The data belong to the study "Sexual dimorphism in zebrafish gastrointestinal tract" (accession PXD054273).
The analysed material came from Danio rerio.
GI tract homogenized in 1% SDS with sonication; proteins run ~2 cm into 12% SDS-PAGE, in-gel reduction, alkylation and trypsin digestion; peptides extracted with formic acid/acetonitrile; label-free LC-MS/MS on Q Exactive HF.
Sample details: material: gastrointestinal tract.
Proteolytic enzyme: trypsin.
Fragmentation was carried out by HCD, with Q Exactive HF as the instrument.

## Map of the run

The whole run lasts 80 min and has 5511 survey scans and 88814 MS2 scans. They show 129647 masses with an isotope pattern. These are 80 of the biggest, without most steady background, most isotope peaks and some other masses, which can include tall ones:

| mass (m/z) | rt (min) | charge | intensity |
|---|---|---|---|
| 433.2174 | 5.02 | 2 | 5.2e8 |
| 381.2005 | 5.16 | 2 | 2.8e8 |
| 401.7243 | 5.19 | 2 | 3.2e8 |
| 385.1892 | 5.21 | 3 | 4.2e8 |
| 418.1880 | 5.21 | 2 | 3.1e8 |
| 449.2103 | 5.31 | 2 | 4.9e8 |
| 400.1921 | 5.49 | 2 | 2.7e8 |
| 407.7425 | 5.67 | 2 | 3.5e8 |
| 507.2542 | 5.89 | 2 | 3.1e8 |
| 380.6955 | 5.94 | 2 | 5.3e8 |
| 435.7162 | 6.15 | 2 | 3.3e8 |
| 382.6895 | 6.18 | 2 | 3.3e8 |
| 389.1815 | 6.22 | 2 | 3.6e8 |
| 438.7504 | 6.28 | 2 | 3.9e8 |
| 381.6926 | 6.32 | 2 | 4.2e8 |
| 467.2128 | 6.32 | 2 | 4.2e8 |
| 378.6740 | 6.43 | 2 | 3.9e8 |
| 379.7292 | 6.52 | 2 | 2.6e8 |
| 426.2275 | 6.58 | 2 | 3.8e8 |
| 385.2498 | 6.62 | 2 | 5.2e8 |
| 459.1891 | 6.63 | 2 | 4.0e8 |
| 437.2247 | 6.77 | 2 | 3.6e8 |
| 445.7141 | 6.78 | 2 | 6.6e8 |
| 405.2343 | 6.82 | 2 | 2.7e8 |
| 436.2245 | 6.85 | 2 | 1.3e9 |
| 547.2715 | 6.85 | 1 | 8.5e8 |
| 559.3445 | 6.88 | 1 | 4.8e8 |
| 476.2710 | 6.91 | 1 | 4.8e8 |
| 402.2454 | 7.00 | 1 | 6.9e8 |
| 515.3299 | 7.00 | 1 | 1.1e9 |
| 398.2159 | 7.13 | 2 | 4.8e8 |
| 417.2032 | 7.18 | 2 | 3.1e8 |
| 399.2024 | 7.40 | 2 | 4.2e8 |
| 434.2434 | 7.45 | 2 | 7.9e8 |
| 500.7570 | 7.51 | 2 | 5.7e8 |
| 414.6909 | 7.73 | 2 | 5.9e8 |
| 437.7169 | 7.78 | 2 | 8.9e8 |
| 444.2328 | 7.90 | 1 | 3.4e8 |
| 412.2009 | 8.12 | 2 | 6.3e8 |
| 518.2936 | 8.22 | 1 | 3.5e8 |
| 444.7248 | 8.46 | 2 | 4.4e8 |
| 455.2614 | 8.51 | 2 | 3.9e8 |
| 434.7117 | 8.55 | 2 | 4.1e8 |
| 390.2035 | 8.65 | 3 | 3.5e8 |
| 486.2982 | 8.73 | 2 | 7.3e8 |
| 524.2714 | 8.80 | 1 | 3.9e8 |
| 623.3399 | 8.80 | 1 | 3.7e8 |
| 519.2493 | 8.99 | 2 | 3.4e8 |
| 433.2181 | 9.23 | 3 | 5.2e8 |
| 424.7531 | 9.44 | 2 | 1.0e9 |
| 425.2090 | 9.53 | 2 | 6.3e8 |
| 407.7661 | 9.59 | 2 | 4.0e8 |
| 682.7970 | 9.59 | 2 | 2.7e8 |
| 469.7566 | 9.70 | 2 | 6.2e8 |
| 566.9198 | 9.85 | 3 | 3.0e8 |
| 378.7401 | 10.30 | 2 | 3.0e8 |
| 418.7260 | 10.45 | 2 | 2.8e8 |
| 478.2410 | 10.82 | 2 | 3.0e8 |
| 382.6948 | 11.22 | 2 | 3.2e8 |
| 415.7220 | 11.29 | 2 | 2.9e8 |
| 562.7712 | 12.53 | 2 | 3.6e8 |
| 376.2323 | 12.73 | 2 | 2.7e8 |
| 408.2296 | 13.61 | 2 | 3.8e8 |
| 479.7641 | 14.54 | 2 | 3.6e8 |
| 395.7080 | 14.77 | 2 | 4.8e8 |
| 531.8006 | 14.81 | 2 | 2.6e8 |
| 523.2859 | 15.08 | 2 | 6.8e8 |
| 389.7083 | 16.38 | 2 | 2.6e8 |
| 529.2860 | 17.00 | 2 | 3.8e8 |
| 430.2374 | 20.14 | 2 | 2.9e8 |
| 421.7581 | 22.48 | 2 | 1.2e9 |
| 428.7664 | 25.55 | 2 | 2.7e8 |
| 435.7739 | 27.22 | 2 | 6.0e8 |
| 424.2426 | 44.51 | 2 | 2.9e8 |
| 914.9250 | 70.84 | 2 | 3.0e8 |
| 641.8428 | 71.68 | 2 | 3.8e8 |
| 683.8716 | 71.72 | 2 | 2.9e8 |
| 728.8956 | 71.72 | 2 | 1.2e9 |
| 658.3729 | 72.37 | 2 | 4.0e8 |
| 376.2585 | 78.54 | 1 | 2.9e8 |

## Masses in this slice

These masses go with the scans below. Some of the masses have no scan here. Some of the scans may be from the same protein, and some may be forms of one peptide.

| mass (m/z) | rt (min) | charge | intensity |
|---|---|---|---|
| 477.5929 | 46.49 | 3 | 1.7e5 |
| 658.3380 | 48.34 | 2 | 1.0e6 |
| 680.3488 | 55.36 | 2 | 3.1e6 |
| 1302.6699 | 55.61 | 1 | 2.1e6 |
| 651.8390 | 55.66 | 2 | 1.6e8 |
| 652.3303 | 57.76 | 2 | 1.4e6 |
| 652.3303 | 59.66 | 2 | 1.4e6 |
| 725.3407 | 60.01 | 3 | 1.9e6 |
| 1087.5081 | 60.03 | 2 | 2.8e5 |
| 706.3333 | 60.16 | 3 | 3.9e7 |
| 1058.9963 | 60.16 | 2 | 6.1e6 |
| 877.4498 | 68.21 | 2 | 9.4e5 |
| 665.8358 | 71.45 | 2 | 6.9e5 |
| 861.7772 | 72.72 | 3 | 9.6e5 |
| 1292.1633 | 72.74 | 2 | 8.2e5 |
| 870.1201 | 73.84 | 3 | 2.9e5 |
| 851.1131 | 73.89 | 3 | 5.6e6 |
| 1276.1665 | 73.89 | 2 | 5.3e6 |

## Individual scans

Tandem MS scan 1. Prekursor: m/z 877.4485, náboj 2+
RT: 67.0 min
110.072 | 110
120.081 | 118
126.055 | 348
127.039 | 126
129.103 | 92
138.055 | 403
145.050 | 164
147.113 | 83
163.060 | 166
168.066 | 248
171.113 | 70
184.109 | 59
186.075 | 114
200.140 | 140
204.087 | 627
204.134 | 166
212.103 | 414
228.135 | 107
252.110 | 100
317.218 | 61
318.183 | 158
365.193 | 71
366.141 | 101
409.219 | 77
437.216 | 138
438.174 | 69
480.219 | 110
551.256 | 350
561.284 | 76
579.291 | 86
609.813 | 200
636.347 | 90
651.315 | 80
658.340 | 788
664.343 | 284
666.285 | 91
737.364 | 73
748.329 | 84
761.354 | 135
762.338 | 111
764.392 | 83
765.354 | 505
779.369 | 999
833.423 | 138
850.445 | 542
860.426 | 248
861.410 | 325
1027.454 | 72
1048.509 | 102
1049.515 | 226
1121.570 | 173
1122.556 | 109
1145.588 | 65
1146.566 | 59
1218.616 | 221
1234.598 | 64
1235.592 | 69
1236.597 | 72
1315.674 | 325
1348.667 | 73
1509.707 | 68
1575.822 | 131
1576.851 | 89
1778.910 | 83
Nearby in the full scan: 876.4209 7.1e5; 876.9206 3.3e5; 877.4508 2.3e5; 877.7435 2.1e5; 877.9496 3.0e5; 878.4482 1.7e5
Proposed sequence: NLPNPPPLWGEQTYK
Match confidence: 75%
Other possibilities: something unlisted (prob. 25%)
Ions assigned: y11++ (658.340); y11+ (1315.674); y10+ (1218.616); y10++ (609.813); y9+ (1121.570); a2+ (200.140); b2+ (228.135); y1-H2O+ (129.103); y1+ (147.113); y9++ (561.284)

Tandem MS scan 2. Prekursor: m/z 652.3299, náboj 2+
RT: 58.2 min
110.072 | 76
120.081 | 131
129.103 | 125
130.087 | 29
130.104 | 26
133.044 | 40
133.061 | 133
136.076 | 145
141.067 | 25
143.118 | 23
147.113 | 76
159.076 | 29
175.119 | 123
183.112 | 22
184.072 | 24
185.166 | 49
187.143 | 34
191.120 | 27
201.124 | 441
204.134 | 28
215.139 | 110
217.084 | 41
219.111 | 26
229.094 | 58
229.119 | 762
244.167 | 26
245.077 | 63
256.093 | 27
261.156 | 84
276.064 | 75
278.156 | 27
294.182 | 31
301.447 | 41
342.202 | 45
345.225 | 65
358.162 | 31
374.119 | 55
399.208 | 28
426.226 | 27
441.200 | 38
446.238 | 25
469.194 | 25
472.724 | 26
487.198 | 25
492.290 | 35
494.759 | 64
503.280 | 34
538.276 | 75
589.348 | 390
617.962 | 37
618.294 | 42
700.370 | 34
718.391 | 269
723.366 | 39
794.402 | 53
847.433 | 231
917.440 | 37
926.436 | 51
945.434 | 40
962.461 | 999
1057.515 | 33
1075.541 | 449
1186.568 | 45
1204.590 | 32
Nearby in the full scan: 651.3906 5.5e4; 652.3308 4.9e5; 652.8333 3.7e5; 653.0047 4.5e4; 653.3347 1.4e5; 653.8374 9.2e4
Proposed sequence: VEIN[Deamidated]EEPFGIR
Match confidence: 99%
Other possibilities: none
Ions assigned: y8+ (962.461); b2+ (229.119); y9+ (1075.541); a2+ (201.124); y5+ (589.348); y6+ (718.391); y7+ (847.433); immonium F (120.081); y1+ (175.119); y9++ (538.276); y3+ (345.225); internal N[Deamidated]E (245.077); internal N[Deamidated]EE (374.119); b3+ (342.202); y10-H2O+ (1186.568); internal N[Deamidated]E-CO (217.084); y8-NH3+ (945.434); y4+ (492.290); y6-H2O+ (700.370); y10+ (1204.590); internal EIN[Deamidated] (358.162); y8-H2O++ (472.724)

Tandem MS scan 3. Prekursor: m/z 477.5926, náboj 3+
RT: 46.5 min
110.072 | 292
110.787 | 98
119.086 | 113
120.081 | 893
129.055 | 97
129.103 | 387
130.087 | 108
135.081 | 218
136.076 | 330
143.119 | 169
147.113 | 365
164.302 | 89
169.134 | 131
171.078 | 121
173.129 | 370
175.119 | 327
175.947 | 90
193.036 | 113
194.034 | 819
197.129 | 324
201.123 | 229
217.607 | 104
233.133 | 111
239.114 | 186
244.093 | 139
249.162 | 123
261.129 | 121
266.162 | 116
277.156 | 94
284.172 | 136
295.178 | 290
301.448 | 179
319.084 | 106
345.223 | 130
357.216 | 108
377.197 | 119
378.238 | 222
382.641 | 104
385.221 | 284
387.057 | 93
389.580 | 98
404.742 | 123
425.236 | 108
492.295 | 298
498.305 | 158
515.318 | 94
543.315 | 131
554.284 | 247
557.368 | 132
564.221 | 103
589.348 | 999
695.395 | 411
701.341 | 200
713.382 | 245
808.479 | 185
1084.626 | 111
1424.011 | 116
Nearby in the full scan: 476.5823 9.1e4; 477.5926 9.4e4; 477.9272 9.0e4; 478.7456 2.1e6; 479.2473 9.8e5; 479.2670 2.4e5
Compared with scan 2, this peptide measures about 127.11 Da heavier. The peaks in common include scan 2's y1+, y3+, y4+ and y5+.
Proposed sequence: KVEINEEPFGIR
Match confidence: 99%
Other possibilities: none
Ions assigned: y5+ (589.348); immonium F (120.081); y1+ (175.119); y4+ (492.295); y5++ (295.178); b6+ (713.382); y3+ (345.223); b3+ (357.216)

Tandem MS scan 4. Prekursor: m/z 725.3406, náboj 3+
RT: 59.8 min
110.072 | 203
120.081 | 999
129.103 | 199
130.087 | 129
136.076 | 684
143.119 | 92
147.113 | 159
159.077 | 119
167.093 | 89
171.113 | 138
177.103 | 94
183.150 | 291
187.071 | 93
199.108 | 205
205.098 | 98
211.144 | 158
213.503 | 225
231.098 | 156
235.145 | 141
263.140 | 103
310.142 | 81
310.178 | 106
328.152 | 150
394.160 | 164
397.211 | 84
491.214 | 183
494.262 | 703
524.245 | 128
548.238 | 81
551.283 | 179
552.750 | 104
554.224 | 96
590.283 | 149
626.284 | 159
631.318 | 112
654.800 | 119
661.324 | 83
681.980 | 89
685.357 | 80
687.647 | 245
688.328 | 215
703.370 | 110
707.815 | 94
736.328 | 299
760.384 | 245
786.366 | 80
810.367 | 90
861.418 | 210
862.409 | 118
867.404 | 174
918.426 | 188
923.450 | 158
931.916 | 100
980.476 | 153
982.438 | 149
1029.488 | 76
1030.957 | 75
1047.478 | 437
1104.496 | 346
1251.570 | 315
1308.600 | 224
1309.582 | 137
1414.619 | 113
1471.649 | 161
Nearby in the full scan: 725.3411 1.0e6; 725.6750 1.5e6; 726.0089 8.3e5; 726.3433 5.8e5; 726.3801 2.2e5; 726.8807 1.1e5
Proposed sequence: LPTEYVYGFGE[Carbamidomethyl]TEHPSYK
Match confidence: 35%
Other possibilities: LPTEYVYGFGETE[Carbamidomethyl]HPSYK (prob. 35%); something unlisted (prob. 30%)
Ions assigned, assuming the first: immonium F (120.081); y4+ (494.262); immonium Y (136.076); y8+ (1047.478); y9+ (1104.496); y10+ (1251.570); y12++ (736.328); a2+ (183.150); y17+++ (687.647); y11+ (1308.600); y7+ (861.418); y3++ (199.108); immonium H (110.072); y1-H2O+ (129.103); internal PTEY (491.214); y14++ (867.404); internal TEY (394.160); y12+ (1471.649); y10++ (626.284); y1+ (147.113); b8+ (923.450); b2+ (211.144); internal TE (231.098); internal PTE (328.152); internal PTEYV (590.283); y16++ (982.438); internal YV-CO (235.145); y1-NH3+ (130.087); y8++ (524.245); y11++ (654.800); y5+ (631.318); b6+ (703.370); y2+ (310.178); y9++ (552.750); internal YV (263.140); y15++ (931.916); internal GF (205.098); internal E[Carbamidomethyl]TEH (554.224); internal GF-CO (177.103); y3+ (397.211); internal PTE-H2O (310.142); b6-H2O+ (685.357); y17++ (1030.957)

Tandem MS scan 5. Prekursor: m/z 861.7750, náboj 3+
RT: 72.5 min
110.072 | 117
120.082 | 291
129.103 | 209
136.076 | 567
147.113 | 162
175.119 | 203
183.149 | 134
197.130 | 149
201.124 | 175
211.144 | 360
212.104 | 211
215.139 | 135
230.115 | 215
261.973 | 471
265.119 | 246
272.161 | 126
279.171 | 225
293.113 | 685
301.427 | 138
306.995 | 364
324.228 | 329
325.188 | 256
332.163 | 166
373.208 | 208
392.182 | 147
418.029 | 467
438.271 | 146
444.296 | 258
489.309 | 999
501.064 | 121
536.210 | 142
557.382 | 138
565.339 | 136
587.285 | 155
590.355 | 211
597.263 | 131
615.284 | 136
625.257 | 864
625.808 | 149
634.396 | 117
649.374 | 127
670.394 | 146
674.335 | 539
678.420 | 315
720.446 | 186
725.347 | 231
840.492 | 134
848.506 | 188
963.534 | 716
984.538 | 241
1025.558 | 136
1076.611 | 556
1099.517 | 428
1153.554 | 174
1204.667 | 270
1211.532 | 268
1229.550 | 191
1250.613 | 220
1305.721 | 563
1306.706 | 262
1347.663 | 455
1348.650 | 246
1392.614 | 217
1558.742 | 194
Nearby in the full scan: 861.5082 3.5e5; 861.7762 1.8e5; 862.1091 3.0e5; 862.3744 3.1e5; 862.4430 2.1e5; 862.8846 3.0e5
Proposed sequence: YEVPVPLNLPNPPPLW[Dioxidation]GEQTYK
Match confidence: 40%
Other possibilities: something unlisted (prob. 60%)
Ions assigned: b2+ (293.113); immonium Y (136.076); y11++ (674.335); y11+ (1347.663); internal PLN (325.188); a2+ (265.119); y6+ (725.347); y10+ (1250.613); y1-H2O+ (129.103); y13+ (1558.742); y9+ (1153.554); y1+ (147.113); y10++ (625.808); b3+ (392.182); internal PLNL (438.271); b9+ (1025.558); internal PVPLNL (634.396)

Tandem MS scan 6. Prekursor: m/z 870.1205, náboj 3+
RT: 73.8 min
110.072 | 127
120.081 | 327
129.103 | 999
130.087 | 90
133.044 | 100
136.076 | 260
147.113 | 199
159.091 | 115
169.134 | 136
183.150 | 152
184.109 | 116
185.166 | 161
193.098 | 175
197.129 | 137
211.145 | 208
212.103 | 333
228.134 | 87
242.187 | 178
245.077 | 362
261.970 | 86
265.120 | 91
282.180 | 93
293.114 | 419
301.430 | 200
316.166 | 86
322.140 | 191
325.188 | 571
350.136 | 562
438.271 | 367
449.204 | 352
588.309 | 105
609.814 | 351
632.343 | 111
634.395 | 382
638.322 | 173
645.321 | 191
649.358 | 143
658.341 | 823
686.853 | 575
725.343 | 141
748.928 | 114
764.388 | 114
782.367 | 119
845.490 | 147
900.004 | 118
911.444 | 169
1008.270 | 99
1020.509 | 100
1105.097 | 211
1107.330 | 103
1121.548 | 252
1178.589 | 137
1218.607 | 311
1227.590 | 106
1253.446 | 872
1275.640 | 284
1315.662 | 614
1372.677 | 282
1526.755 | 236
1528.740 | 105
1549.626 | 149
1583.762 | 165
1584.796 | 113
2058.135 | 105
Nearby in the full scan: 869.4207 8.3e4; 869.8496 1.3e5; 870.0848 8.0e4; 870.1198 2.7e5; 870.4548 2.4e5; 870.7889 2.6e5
Proposed sequence: [Carbamidomethyl]-YEVPVPLNLPNPPPLWGEQTYK
Match confidence: 30%
Other possibilities: YE[Carbamidomethyl]VPVPLNLPNPPPLWGEQTYK (prob. 10%); something unlisted (prob. 60%)
Ions assigned, assuming the first: y1-H2O+ (129.103); y11++ (658.341); y11+ (1315.662); internal PLN (325.188); b2+ (350.136); internal PLNL (438.271); b3+ (449.204); y10++ (609.814); y10+ (1218.607); immonium Y (136.076); y9+ (1121.548); y13+ (1526.755); y1+ (147.113); a2+ (322.140); b5+ (645.321); a1+ (193.098); y6+ (725.343); immonium W (159.091); y1-NH3+ (130.087)

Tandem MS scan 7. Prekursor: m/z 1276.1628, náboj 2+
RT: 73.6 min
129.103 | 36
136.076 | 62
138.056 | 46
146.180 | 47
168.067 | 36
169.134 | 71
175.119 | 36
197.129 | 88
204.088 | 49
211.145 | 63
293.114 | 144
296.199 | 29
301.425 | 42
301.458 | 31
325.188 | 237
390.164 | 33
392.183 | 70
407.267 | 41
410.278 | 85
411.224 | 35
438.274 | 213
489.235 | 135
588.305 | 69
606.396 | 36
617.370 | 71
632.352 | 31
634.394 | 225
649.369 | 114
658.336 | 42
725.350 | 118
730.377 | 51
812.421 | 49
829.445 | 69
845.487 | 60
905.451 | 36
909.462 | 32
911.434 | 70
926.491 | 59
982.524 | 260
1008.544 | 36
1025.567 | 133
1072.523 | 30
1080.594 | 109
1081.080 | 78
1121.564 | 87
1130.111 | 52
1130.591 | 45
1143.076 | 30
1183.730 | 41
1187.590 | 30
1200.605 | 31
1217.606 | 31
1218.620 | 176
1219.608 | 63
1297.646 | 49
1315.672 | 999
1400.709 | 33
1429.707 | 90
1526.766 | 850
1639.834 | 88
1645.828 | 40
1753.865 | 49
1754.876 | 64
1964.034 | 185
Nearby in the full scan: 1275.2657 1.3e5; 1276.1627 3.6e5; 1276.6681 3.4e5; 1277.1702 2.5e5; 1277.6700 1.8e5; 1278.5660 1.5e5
Proposed sequence: YEVPVPLNLPNPPPLWGEQTYK
Match confidence: 99%
Other possibilities: none
Ions assigned: y11+ (1315.672); y13+ (1526.766); y17++ (982.524); internal PLN (325.188); internal PVPLNL (634.394); internal PLNL (438.274); y17+ (1964.034); y10+ (1218.620); b2+ (293.114); b4+ (489.235); b9+ (1025.567); y6+ (725.350); internal PLNLPN (649.369); y12+ (1429.707); internal VP (197.129); y14+ (1639.834); y9+ (1121.564); internal VP-CO (169.134); y7+ (911.434); b3+ (392.183); b5+ (588.305); internal PL (211.145); immonium Y (136.076); y20++ (1130.111); y11-H2O+ (1297.646); y11++ (658.336); internal PVPL (407.267); y1-H2O+ (129.103); b9-NH3+ (1008.544); y3+ (411.224); y10-H2O+ (1200.605); internal VPV (296.199)

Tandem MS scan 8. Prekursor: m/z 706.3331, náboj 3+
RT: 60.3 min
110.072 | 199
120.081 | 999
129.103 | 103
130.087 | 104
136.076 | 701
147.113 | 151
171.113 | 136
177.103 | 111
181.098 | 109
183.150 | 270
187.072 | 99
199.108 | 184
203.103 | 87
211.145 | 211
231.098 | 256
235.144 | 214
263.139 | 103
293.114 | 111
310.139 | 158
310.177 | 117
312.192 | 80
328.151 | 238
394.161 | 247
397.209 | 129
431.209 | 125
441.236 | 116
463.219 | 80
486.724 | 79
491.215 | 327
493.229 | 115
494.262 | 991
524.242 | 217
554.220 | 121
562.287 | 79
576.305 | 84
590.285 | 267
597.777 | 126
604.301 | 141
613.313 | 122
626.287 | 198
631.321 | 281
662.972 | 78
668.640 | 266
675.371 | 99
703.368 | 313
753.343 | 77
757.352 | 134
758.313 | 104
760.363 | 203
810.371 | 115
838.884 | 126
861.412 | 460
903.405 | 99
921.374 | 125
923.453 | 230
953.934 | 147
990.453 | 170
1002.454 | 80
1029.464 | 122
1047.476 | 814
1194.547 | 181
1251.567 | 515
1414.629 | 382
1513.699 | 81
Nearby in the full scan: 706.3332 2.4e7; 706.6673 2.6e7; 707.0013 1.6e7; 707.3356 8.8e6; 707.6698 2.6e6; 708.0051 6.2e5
Proposed sequence: LPTEYVYGFGETEHPSYK
Match confidence: 99%
Other possibilities: none
Ions assigned: immonium F (120.081); y4+ (494.262); y9+ (1047.476); immonium Y (136.076); y11+ (1251.567); y7+ (861.412); y12+ (1414.629); internal PTEY (491.215); b6+ (703.368); y5+ (631.321); a2+ (183.150); internal PTEYV (590.285); y17+++ (668.640); internal TE (231.098); internal TEY (394.161); internal PTE (328.151); b8+ (923.453); y9++ (524.242); internal YV-CO (235.144); b2+ (211.145); y6+ (760.363); immonium H (110.072); y11++ (626.287); y3++ (199.108); y10+ (1194.547); y8+ (990.453); internal PTE-H2O (310.139); y1+ (147.113); y16++ (953.934); b5+ (604.301); y13++ (757.352); y3+ (397.209); y10++ (597.777); y14++ (838.884); y7++ (431.209); y5-H2O+ (613.313); y9-H2O+ (1029.464); y2+ (310.177); b4+ (441.236); internal TEYV (493.229); internal EY (293.114); y1-NH3+ (130.087); y1-H2O+ (129.103); internal YV (263.139); a6+ (675.371); y15++ (903.405); internal GE (187.072); internal TE-CO (203.103); a5+ (576.305); y13+ (1513.699); b3+ (312.192); y17++ (1002.454); y8-H2O++ (486.724); internal PTEYVY (753.343)

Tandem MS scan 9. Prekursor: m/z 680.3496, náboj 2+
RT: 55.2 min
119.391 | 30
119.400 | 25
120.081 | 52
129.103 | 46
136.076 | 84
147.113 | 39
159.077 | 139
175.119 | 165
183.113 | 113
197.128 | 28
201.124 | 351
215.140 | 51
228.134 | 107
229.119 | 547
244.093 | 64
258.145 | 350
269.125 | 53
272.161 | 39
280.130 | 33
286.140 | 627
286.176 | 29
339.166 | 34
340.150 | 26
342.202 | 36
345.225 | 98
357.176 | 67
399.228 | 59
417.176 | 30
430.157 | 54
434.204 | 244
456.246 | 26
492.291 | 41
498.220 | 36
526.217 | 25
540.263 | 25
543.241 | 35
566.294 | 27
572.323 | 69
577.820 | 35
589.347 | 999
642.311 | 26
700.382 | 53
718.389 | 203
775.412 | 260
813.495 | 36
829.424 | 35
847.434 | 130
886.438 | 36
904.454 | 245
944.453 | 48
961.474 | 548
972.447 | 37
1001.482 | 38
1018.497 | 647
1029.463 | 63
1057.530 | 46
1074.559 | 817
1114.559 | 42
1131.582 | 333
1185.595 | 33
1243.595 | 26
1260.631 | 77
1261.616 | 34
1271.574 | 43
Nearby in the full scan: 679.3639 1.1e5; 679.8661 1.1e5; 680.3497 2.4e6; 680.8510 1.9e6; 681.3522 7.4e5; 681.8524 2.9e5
Relative to scan 2, the neutral mass is about 56.04 Da heavier. Recurring here: that scan's b2+, b3+, y1+, y3+, y4+, y5+ and y6+. Moved by the same mass, divided by the ion's charge: that scan's y8+ to 1018.497, y9+ to 1131.582, y9++ to 566.294, y10+ to 1260.631.
Proposed sequence: VEINE[Carbamidomethyl]EPFGIR
Match confidence: 70%
Other possibilities: something unlisted (prob. 30%)
Ions assigned: y5+ (589.347); y8+ (1018.497); b2+ (229.119); a2+ (201.124); y9+ (1131.582); y7+ (904.454); y6+ (718.389); y1+ (175.119); internal IN (228.134); y3+ (345.225); y10+ (1260.631); y5-NH3+ (572.323); internal EIN (357.176); internal NE[Carbamidomethyl]E (430.157); y6-H2O+ (700.382); immonium F (120.081); y9-NH3+ (1114.559); y4+ (492.291); b3+ (342.202); y7-H2O+ (886.438); internal EINE[Carbamidomethyl] (543.241); internal EIN-H2O (339.166); y9++ (566.294); b4+ (456.246); y10-NH3+ (1243.595); b5+ (642.311)

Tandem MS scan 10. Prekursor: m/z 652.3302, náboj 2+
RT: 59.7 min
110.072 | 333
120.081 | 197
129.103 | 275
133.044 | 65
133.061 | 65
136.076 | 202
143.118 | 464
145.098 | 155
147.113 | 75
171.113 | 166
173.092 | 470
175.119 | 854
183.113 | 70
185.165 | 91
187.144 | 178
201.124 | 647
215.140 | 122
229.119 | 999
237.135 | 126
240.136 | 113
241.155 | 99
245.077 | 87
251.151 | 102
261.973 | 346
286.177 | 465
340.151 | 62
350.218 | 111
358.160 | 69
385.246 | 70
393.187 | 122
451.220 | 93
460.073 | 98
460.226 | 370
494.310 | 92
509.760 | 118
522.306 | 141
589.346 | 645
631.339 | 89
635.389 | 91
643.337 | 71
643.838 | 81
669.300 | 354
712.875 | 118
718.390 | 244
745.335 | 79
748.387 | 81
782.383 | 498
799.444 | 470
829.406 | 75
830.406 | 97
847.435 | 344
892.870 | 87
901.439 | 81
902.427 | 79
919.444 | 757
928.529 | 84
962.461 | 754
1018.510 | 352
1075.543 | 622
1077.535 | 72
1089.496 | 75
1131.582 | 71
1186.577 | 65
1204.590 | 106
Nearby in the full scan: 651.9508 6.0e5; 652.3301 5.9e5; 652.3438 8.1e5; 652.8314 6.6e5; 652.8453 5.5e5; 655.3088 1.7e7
The same precursor as scan 2. Shared peaks include that scan's b2+, y1+, y5+, y6+, y7+, y8+, y9+ and y10+.
Proposed sequence: VEIN[Deamidated]EEPFGIR
Match confidence: 99%
Other possibilities: none
Ions assigned: b2+ (229.119); y1+ (175.119); y8+ (962.461); a2+ (201.124); y5+ (589.346); y9+ (1075.543); y7+ (847.435); y6+ (718.390); immonium F (120.081); y10+ (1204.590); y7-NH3+ (830.406); internal EIN[Deamidated] (358.160); y10-H2O+ (1186.577); internal EIN[Deamidated]-H2O (340.151)

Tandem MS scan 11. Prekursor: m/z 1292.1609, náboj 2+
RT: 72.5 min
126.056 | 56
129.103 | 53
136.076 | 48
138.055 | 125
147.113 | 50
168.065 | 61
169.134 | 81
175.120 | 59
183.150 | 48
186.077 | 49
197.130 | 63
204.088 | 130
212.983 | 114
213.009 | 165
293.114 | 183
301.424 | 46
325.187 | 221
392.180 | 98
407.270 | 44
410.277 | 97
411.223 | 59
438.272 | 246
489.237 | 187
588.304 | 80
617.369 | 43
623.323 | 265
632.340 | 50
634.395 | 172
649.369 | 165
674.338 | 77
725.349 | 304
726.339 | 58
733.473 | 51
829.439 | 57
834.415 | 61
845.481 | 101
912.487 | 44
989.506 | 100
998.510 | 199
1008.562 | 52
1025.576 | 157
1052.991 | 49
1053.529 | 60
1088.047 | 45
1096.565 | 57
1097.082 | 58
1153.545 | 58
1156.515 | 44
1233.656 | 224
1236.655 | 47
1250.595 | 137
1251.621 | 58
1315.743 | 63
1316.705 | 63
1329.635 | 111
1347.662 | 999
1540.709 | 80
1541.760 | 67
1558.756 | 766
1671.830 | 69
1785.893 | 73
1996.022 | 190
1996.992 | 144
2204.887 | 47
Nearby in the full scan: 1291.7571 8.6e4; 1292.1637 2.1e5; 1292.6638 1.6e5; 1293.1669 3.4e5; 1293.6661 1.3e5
Against scan 7, the neutral mass is about 32.00 Da heavier. The peaks in common include scan 7's b2+, b3+, b4+, b5+, b9+, y3+ and y6+. Moved by the same mass, divided by the ion's charge: that scan's y9+ to 1153.545, y10+ to 1250.595, y11+ to 1347.662, y11++ to 674.338, y13+ to 1558.756.
Proposed sequence: YEVPVPLNLPNPPPLW[Dioxidation]GEQTYK
Match confidence: 85%
Other possibilities: something unlisted (prob. 15%)
Ions assigned: y11+ (1347.662); y13+ (1558.756); y6+ (725.349); internal PPPLW[Dioxidation] (623.323); internal PLNL (438.272); internal PLN (325.187); y17++ (998.510); y17+ (1996.022); b4+ (489.237); b2+ (293.114); internal PVPLNL (634.395); internal PLNLPN (649.369); b9+ (1025.576); y10+ (1250.595); y11-H2O+ (1329.635); y17-H2O++ (989.506); b3+ (392.180); internal VP-CO (169.134); b5+ (588.304); y11++ (674.338); y15+ (1785.893); y14+ (1671.830); internal VP (197.130); b12-NH3+ (1316.705); y3+ (411.223); y9+ (1153.545); y19++ (1096.565); y1-H2O+ (129.103); y1+ (147.113); immonium Y (136.076); b11+ (1236.655); y19-NH3++ (1088.047); b8+ (912.487)

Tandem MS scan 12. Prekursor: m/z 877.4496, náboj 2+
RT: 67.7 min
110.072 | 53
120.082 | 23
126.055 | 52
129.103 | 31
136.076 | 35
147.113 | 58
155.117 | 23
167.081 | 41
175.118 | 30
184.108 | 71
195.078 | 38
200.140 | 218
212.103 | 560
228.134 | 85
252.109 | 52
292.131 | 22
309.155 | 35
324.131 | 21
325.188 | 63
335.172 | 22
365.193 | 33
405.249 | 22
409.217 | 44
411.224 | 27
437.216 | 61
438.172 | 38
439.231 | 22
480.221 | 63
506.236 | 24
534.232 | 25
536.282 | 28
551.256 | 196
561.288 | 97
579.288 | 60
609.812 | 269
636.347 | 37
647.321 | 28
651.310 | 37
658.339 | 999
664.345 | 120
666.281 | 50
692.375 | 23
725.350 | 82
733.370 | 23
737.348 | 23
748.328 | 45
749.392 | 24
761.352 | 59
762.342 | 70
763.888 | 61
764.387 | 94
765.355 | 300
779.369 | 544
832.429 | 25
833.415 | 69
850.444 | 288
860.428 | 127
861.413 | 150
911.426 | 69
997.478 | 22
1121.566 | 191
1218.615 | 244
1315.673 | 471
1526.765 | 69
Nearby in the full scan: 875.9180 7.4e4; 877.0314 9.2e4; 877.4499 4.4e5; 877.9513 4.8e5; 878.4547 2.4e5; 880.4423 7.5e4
Against scan 7, the neutral mass is about 797.43 Da lighter. The peaks in common include that scan's y3+, y6+, y7+, y9+, y10+, y11+, y11++ and y13+. Shifted by that mass: that scan's b9+ to 228.134 (b2+ here).
Proposed sequence: NLPNPPPLWGEQTYK
Match confidence: 99%
Other possibilities: none
Ions assigned: y11++ (658.339); internal PN (212.103); y11+ (1315.673); y10++ (609.812); y10+ (1218.615); a2+ (200.140); y9+ (1121.566); y9++ (561.288); y13++ M+1 (764.387); b2+ (228.134); y6+ (725.350); internal PN-CO (184.108); y7+ (911.426); y13+ (1526.765); b3+ (325.188); y13++ (763.888); y1+ (147.113); internal PNP (309.155); immonium Y (136.076); y1-H2O+ (129.103); b5+ (536.282); y3+ (411.224); internal PPPL (405.249); b4+ (439.231)

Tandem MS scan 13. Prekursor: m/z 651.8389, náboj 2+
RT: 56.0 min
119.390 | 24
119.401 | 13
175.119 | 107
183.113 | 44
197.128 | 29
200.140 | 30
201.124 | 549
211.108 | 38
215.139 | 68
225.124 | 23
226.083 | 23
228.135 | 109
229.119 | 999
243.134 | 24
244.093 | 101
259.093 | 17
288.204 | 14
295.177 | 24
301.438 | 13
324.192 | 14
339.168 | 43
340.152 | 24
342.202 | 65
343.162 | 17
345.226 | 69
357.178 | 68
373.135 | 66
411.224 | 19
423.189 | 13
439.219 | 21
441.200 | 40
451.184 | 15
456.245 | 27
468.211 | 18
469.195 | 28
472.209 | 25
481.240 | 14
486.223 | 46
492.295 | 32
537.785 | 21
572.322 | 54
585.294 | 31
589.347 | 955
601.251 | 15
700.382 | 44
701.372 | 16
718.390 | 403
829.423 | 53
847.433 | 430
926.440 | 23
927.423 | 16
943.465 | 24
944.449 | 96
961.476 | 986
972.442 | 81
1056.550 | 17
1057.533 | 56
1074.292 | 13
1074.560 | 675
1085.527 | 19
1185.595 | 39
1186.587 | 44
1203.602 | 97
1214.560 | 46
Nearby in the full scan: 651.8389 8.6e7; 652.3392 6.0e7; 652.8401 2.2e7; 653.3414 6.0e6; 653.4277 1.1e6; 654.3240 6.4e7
Compared with scan 2, this peptide measures about 0.98 Da lighter. Shared peaks include scan 2's b2+, b3+, y1+, y3+, y4+, y5+, y6+ and y7+. Shifted by that mass, divided by the ion's charge: that scan's y8+ to 961.476, y9+ to 1074.560, y9++ to 537.785, y10+ to 1203.602.
Proposed sequence: VEINEEPFGIR
Match confidence: 99%
Other possibilities: none
Ions assigned: b2+ (229.119); y8+ (961.476); y5+ (589.347); y9+ (1074.560); a2+ (201.124); y7+ (847.433); y6+ (718.390); internal IN (228.135); y1+ (175.119); internal NE (244.093); y10+ (1203.602); y8-NH3+ (944.449); y3+ (345.226); internal EIN (357.178); internal EI-CO (215.139); internal NEE (373.135); b3+ (342.202); y9-NH3+ (1057.533); y5-NH3+ (572.322); y7-H2O+ (829.423); internal EINE (486.223); y6-H2O+ (700.382); y10-NH3+ (1186.587); internal EIN-H2O (339.168); y10-H2O+ (1185.595); b2-H2O+ (211.108); y4+ (492.295); b5+ (585.294); internal IN-CO (200.140); b4+ (456.245); y8-H2O+ (943.465); y5++ (295.177); internal EI (243.134); internal NE-H2O (226.083); internal EI-H2O (225.124); y9++ (537.785); b4-NH3+ (439.219); internal EE (259.093); y9-H2O+ (1056.550); b3-H2O+ (324.192); y2+ (288.204); y8++ (481.240)

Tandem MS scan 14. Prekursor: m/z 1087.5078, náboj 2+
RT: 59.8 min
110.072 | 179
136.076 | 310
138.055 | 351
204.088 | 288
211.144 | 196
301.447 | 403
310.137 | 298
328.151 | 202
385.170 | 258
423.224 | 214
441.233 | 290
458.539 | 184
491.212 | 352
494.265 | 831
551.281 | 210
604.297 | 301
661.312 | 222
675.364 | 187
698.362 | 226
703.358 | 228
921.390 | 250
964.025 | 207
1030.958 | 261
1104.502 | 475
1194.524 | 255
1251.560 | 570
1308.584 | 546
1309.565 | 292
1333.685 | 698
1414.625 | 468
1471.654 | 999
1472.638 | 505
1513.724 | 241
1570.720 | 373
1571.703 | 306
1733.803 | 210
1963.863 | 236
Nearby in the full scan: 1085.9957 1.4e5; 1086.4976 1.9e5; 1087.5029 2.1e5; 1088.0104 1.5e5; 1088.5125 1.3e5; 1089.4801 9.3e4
Proposed sequence: LPTEYVYGFGETEH[Carbamidomethyl]PSYK
Match confidence: 40%
Other possibilities: LPTEYVYGFGETE[Carbamidomethyl]HPSYK (prob. 15%); LPTEYVYGFGE[Carbamidomethyl]TEHPSYK (prob. 15%); something unlisted (prob. 30%)
Ions assigned, assuming the first: y12+ (1471.654); y4+ (494.265); y10+ (1251.560); y11+ (1308.584); y9+ (1104.502); y13+ (1570.720); internal PTEY (491.212); immonium Y (136.076); b5+ (604.297); internal PTE-H2O (310.137); b4+ (441.233); y17++ (1030.958); y16+ (1963.863); b6+ (703.358); b4-H2O+ (423.224); y14+ (1733.803); internal PTE (328.151); b2+ (211.144); immonium H (110.072)

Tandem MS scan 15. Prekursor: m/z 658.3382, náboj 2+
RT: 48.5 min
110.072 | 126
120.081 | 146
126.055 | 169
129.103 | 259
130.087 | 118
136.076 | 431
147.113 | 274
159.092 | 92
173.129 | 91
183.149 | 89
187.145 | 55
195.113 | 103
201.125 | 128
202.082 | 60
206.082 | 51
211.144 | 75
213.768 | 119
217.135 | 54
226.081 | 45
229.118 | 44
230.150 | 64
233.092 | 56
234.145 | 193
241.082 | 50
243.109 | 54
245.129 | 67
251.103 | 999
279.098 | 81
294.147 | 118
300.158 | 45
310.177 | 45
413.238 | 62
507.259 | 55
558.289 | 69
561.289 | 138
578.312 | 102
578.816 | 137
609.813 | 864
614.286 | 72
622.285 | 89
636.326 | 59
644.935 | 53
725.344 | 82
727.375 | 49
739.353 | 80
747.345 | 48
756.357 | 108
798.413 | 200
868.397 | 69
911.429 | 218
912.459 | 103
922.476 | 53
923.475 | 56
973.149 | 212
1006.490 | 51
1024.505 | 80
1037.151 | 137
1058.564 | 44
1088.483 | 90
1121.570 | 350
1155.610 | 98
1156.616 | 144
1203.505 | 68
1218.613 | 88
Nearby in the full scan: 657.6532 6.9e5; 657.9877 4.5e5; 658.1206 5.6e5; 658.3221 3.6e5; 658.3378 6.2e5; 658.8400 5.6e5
Against scan 12, the neutral mass is about 438.22 Da lighter. The peaks in common include scan 12's y1+, y6+, y7+, y9+, y9++, y10+ and y10++.
Proposed sequence: PPPLWGEQTYK
Match confidence: 99%
Other possibilities: none
Ions assigned: y10++ (609.813); immonium Y (136.076); y9+ (1121.570); y1+ (147.113); y1-H2O+ (129.103); y7+ (911.429); y9++ (561.289); y1-NH3+ (130.087); b2+ (195.113); immonium W (159.092); y10+ (1218.613); y6+ (725.344); y8+ (1024.505); b9+ (1006.490); y2+ (310.177)

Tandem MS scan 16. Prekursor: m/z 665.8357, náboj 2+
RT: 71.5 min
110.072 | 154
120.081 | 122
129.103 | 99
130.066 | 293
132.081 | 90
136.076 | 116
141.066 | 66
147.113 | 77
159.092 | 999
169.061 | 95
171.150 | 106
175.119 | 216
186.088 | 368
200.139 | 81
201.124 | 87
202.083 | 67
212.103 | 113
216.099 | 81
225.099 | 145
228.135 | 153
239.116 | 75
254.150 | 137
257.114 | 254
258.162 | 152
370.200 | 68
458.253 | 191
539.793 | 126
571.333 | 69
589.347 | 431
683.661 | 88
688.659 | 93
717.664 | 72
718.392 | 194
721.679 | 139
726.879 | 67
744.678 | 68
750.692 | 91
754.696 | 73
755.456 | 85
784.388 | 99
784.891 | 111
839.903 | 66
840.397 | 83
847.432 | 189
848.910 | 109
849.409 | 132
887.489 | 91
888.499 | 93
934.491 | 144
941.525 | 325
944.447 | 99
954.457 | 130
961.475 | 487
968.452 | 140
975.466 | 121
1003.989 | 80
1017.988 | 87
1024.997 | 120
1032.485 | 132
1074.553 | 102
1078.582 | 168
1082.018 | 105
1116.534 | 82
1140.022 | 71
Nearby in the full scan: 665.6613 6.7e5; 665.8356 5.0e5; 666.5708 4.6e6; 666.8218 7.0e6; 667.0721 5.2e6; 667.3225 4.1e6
Against scan 13, this peptide measures about 27.99 Da heavier. Recurring here: that scan's y1+, y5+, y6+, y7+, y8+ and y9+. Shifted by that mass: scan 13's b2+ to 257.114, b3+ to 370.200.
Proposed sequence: [Formyl]-VEINEEPFGIR
Match confidence: 85%
Other possibilities: something unlisted (prob. 15%)
Ions assigned: y8+ (961.475); y5+ (589.347); b2+ (257.114); y1+ (175.119); y6+ (718.392); y7+ (847.432); immonium F (120.081); y9+ (1074.553); y8-NH3+ (944.447); b3+ (370.200)

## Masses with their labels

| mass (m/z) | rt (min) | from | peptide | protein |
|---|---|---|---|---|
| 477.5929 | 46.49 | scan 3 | KVEINEEPFGIR | Sucrase-isomaltase, intestinal (A0AC58HWA7) |
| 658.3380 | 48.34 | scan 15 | PPPLWGEQTYK | Sucrase-isomaltase, intestinal (A0AC58HWA7) |
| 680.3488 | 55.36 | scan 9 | VEINE[Carbamidomethyl]EPFGIR (uncertain) | Sucrase-isomaltase, intestinal (A0AC58HWA7), if the peptide is right |
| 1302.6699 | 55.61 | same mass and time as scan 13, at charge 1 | VEINEEPFGIR | Sucrase-isomaltase, intestinal (A0AC58HWA7) |
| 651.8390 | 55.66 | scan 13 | VEINEEPFGIR | Sucrase-isomaltase, intestinal (A0AC58HWA7) |
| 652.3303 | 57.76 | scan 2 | VEIN[Deamidated]EEPFGIR | Sucrase-isomaltase, intestinal (A0AC58HWA7) |
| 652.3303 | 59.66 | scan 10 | VEIN[Deamidated]EEPFGIR | Sucrase-isomaltase, intestinal (A0AC58HWA7) |
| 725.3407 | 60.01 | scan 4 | LPTEYVYGFGE[Carbamidomethyl]TEHPSYK (only a guess) | Sucrase-isomaltase, intestinal (A0AC58HWA7), if the peptide is right |
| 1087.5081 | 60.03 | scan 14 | LPTEYVYGFGETEH[Carbamidomethyl]PSYK (only a guess) | Sucrase-isomaltase, intestinal (A0AC58HWA7), if the peptide is right |
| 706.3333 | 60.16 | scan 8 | LPTEYVYGFGETEHPSYK | Sucrase-isomaltase, intestinal (A0AC58HWA7) |
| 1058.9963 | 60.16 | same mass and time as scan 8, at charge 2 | LPTEYVYGFGETEHPSYK | Sucrase-isomaltase, intestinal (A0AC58HWA7) |
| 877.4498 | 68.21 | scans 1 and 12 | NLPNPPPLWGEQTYK | Sucrase-isomaltase, intestinal (A0AC58HWA7) |
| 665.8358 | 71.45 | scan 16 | [Formyl]-VEINEEPFGIR | Sucrase-isomaltase, intestinal (A0AC58HWA7) |
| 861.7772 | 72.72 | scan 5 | YEVPVPLNLPNPPPLW[Dioxidation]GEQTYK (only a guess) | Sucrase-isomaltase, intestinal (A0AC58HWA7), if the peptide is right |
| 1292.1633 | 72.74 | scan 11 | YEVPVPLNLPNPPPLW[Dioxidation]GEQTYK | Sucrase-isomaltase, intestinal (A0AC58HWA7) |
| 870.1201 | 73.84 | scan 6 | [Carbamidomethyl]-YEVPVPLNLPNPPPLWGEQTYK (only a guess) | Sucrase-isomaltase, intestinal (A0AC58HWA7), if the peptide is right |
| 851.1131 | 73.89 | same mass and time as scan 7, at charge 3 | YEVPVPLNLPNPPPLWGEQTYK | Sucrase-isomaltase, intestinal (A0AC58HWA7) |
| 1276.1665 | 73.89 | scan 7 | YEVPVPLNLPNPPPLWGEQTYK | Sucrase-isomaltase, intestinal (A0AC58HWA7) |

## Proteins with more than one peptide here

- Scans 2, 3, 7, 8, 10, 11, 12, 13, 15 and 16: 6 peptides of Sucrase-isomaltase, intestinal (si, A0AC58HWA7). These scans cover residues 1021-1053 and 1084-1101 of its 1809 residues. Scans 1, 4, 5, 6, 9 and 14 may belong here too.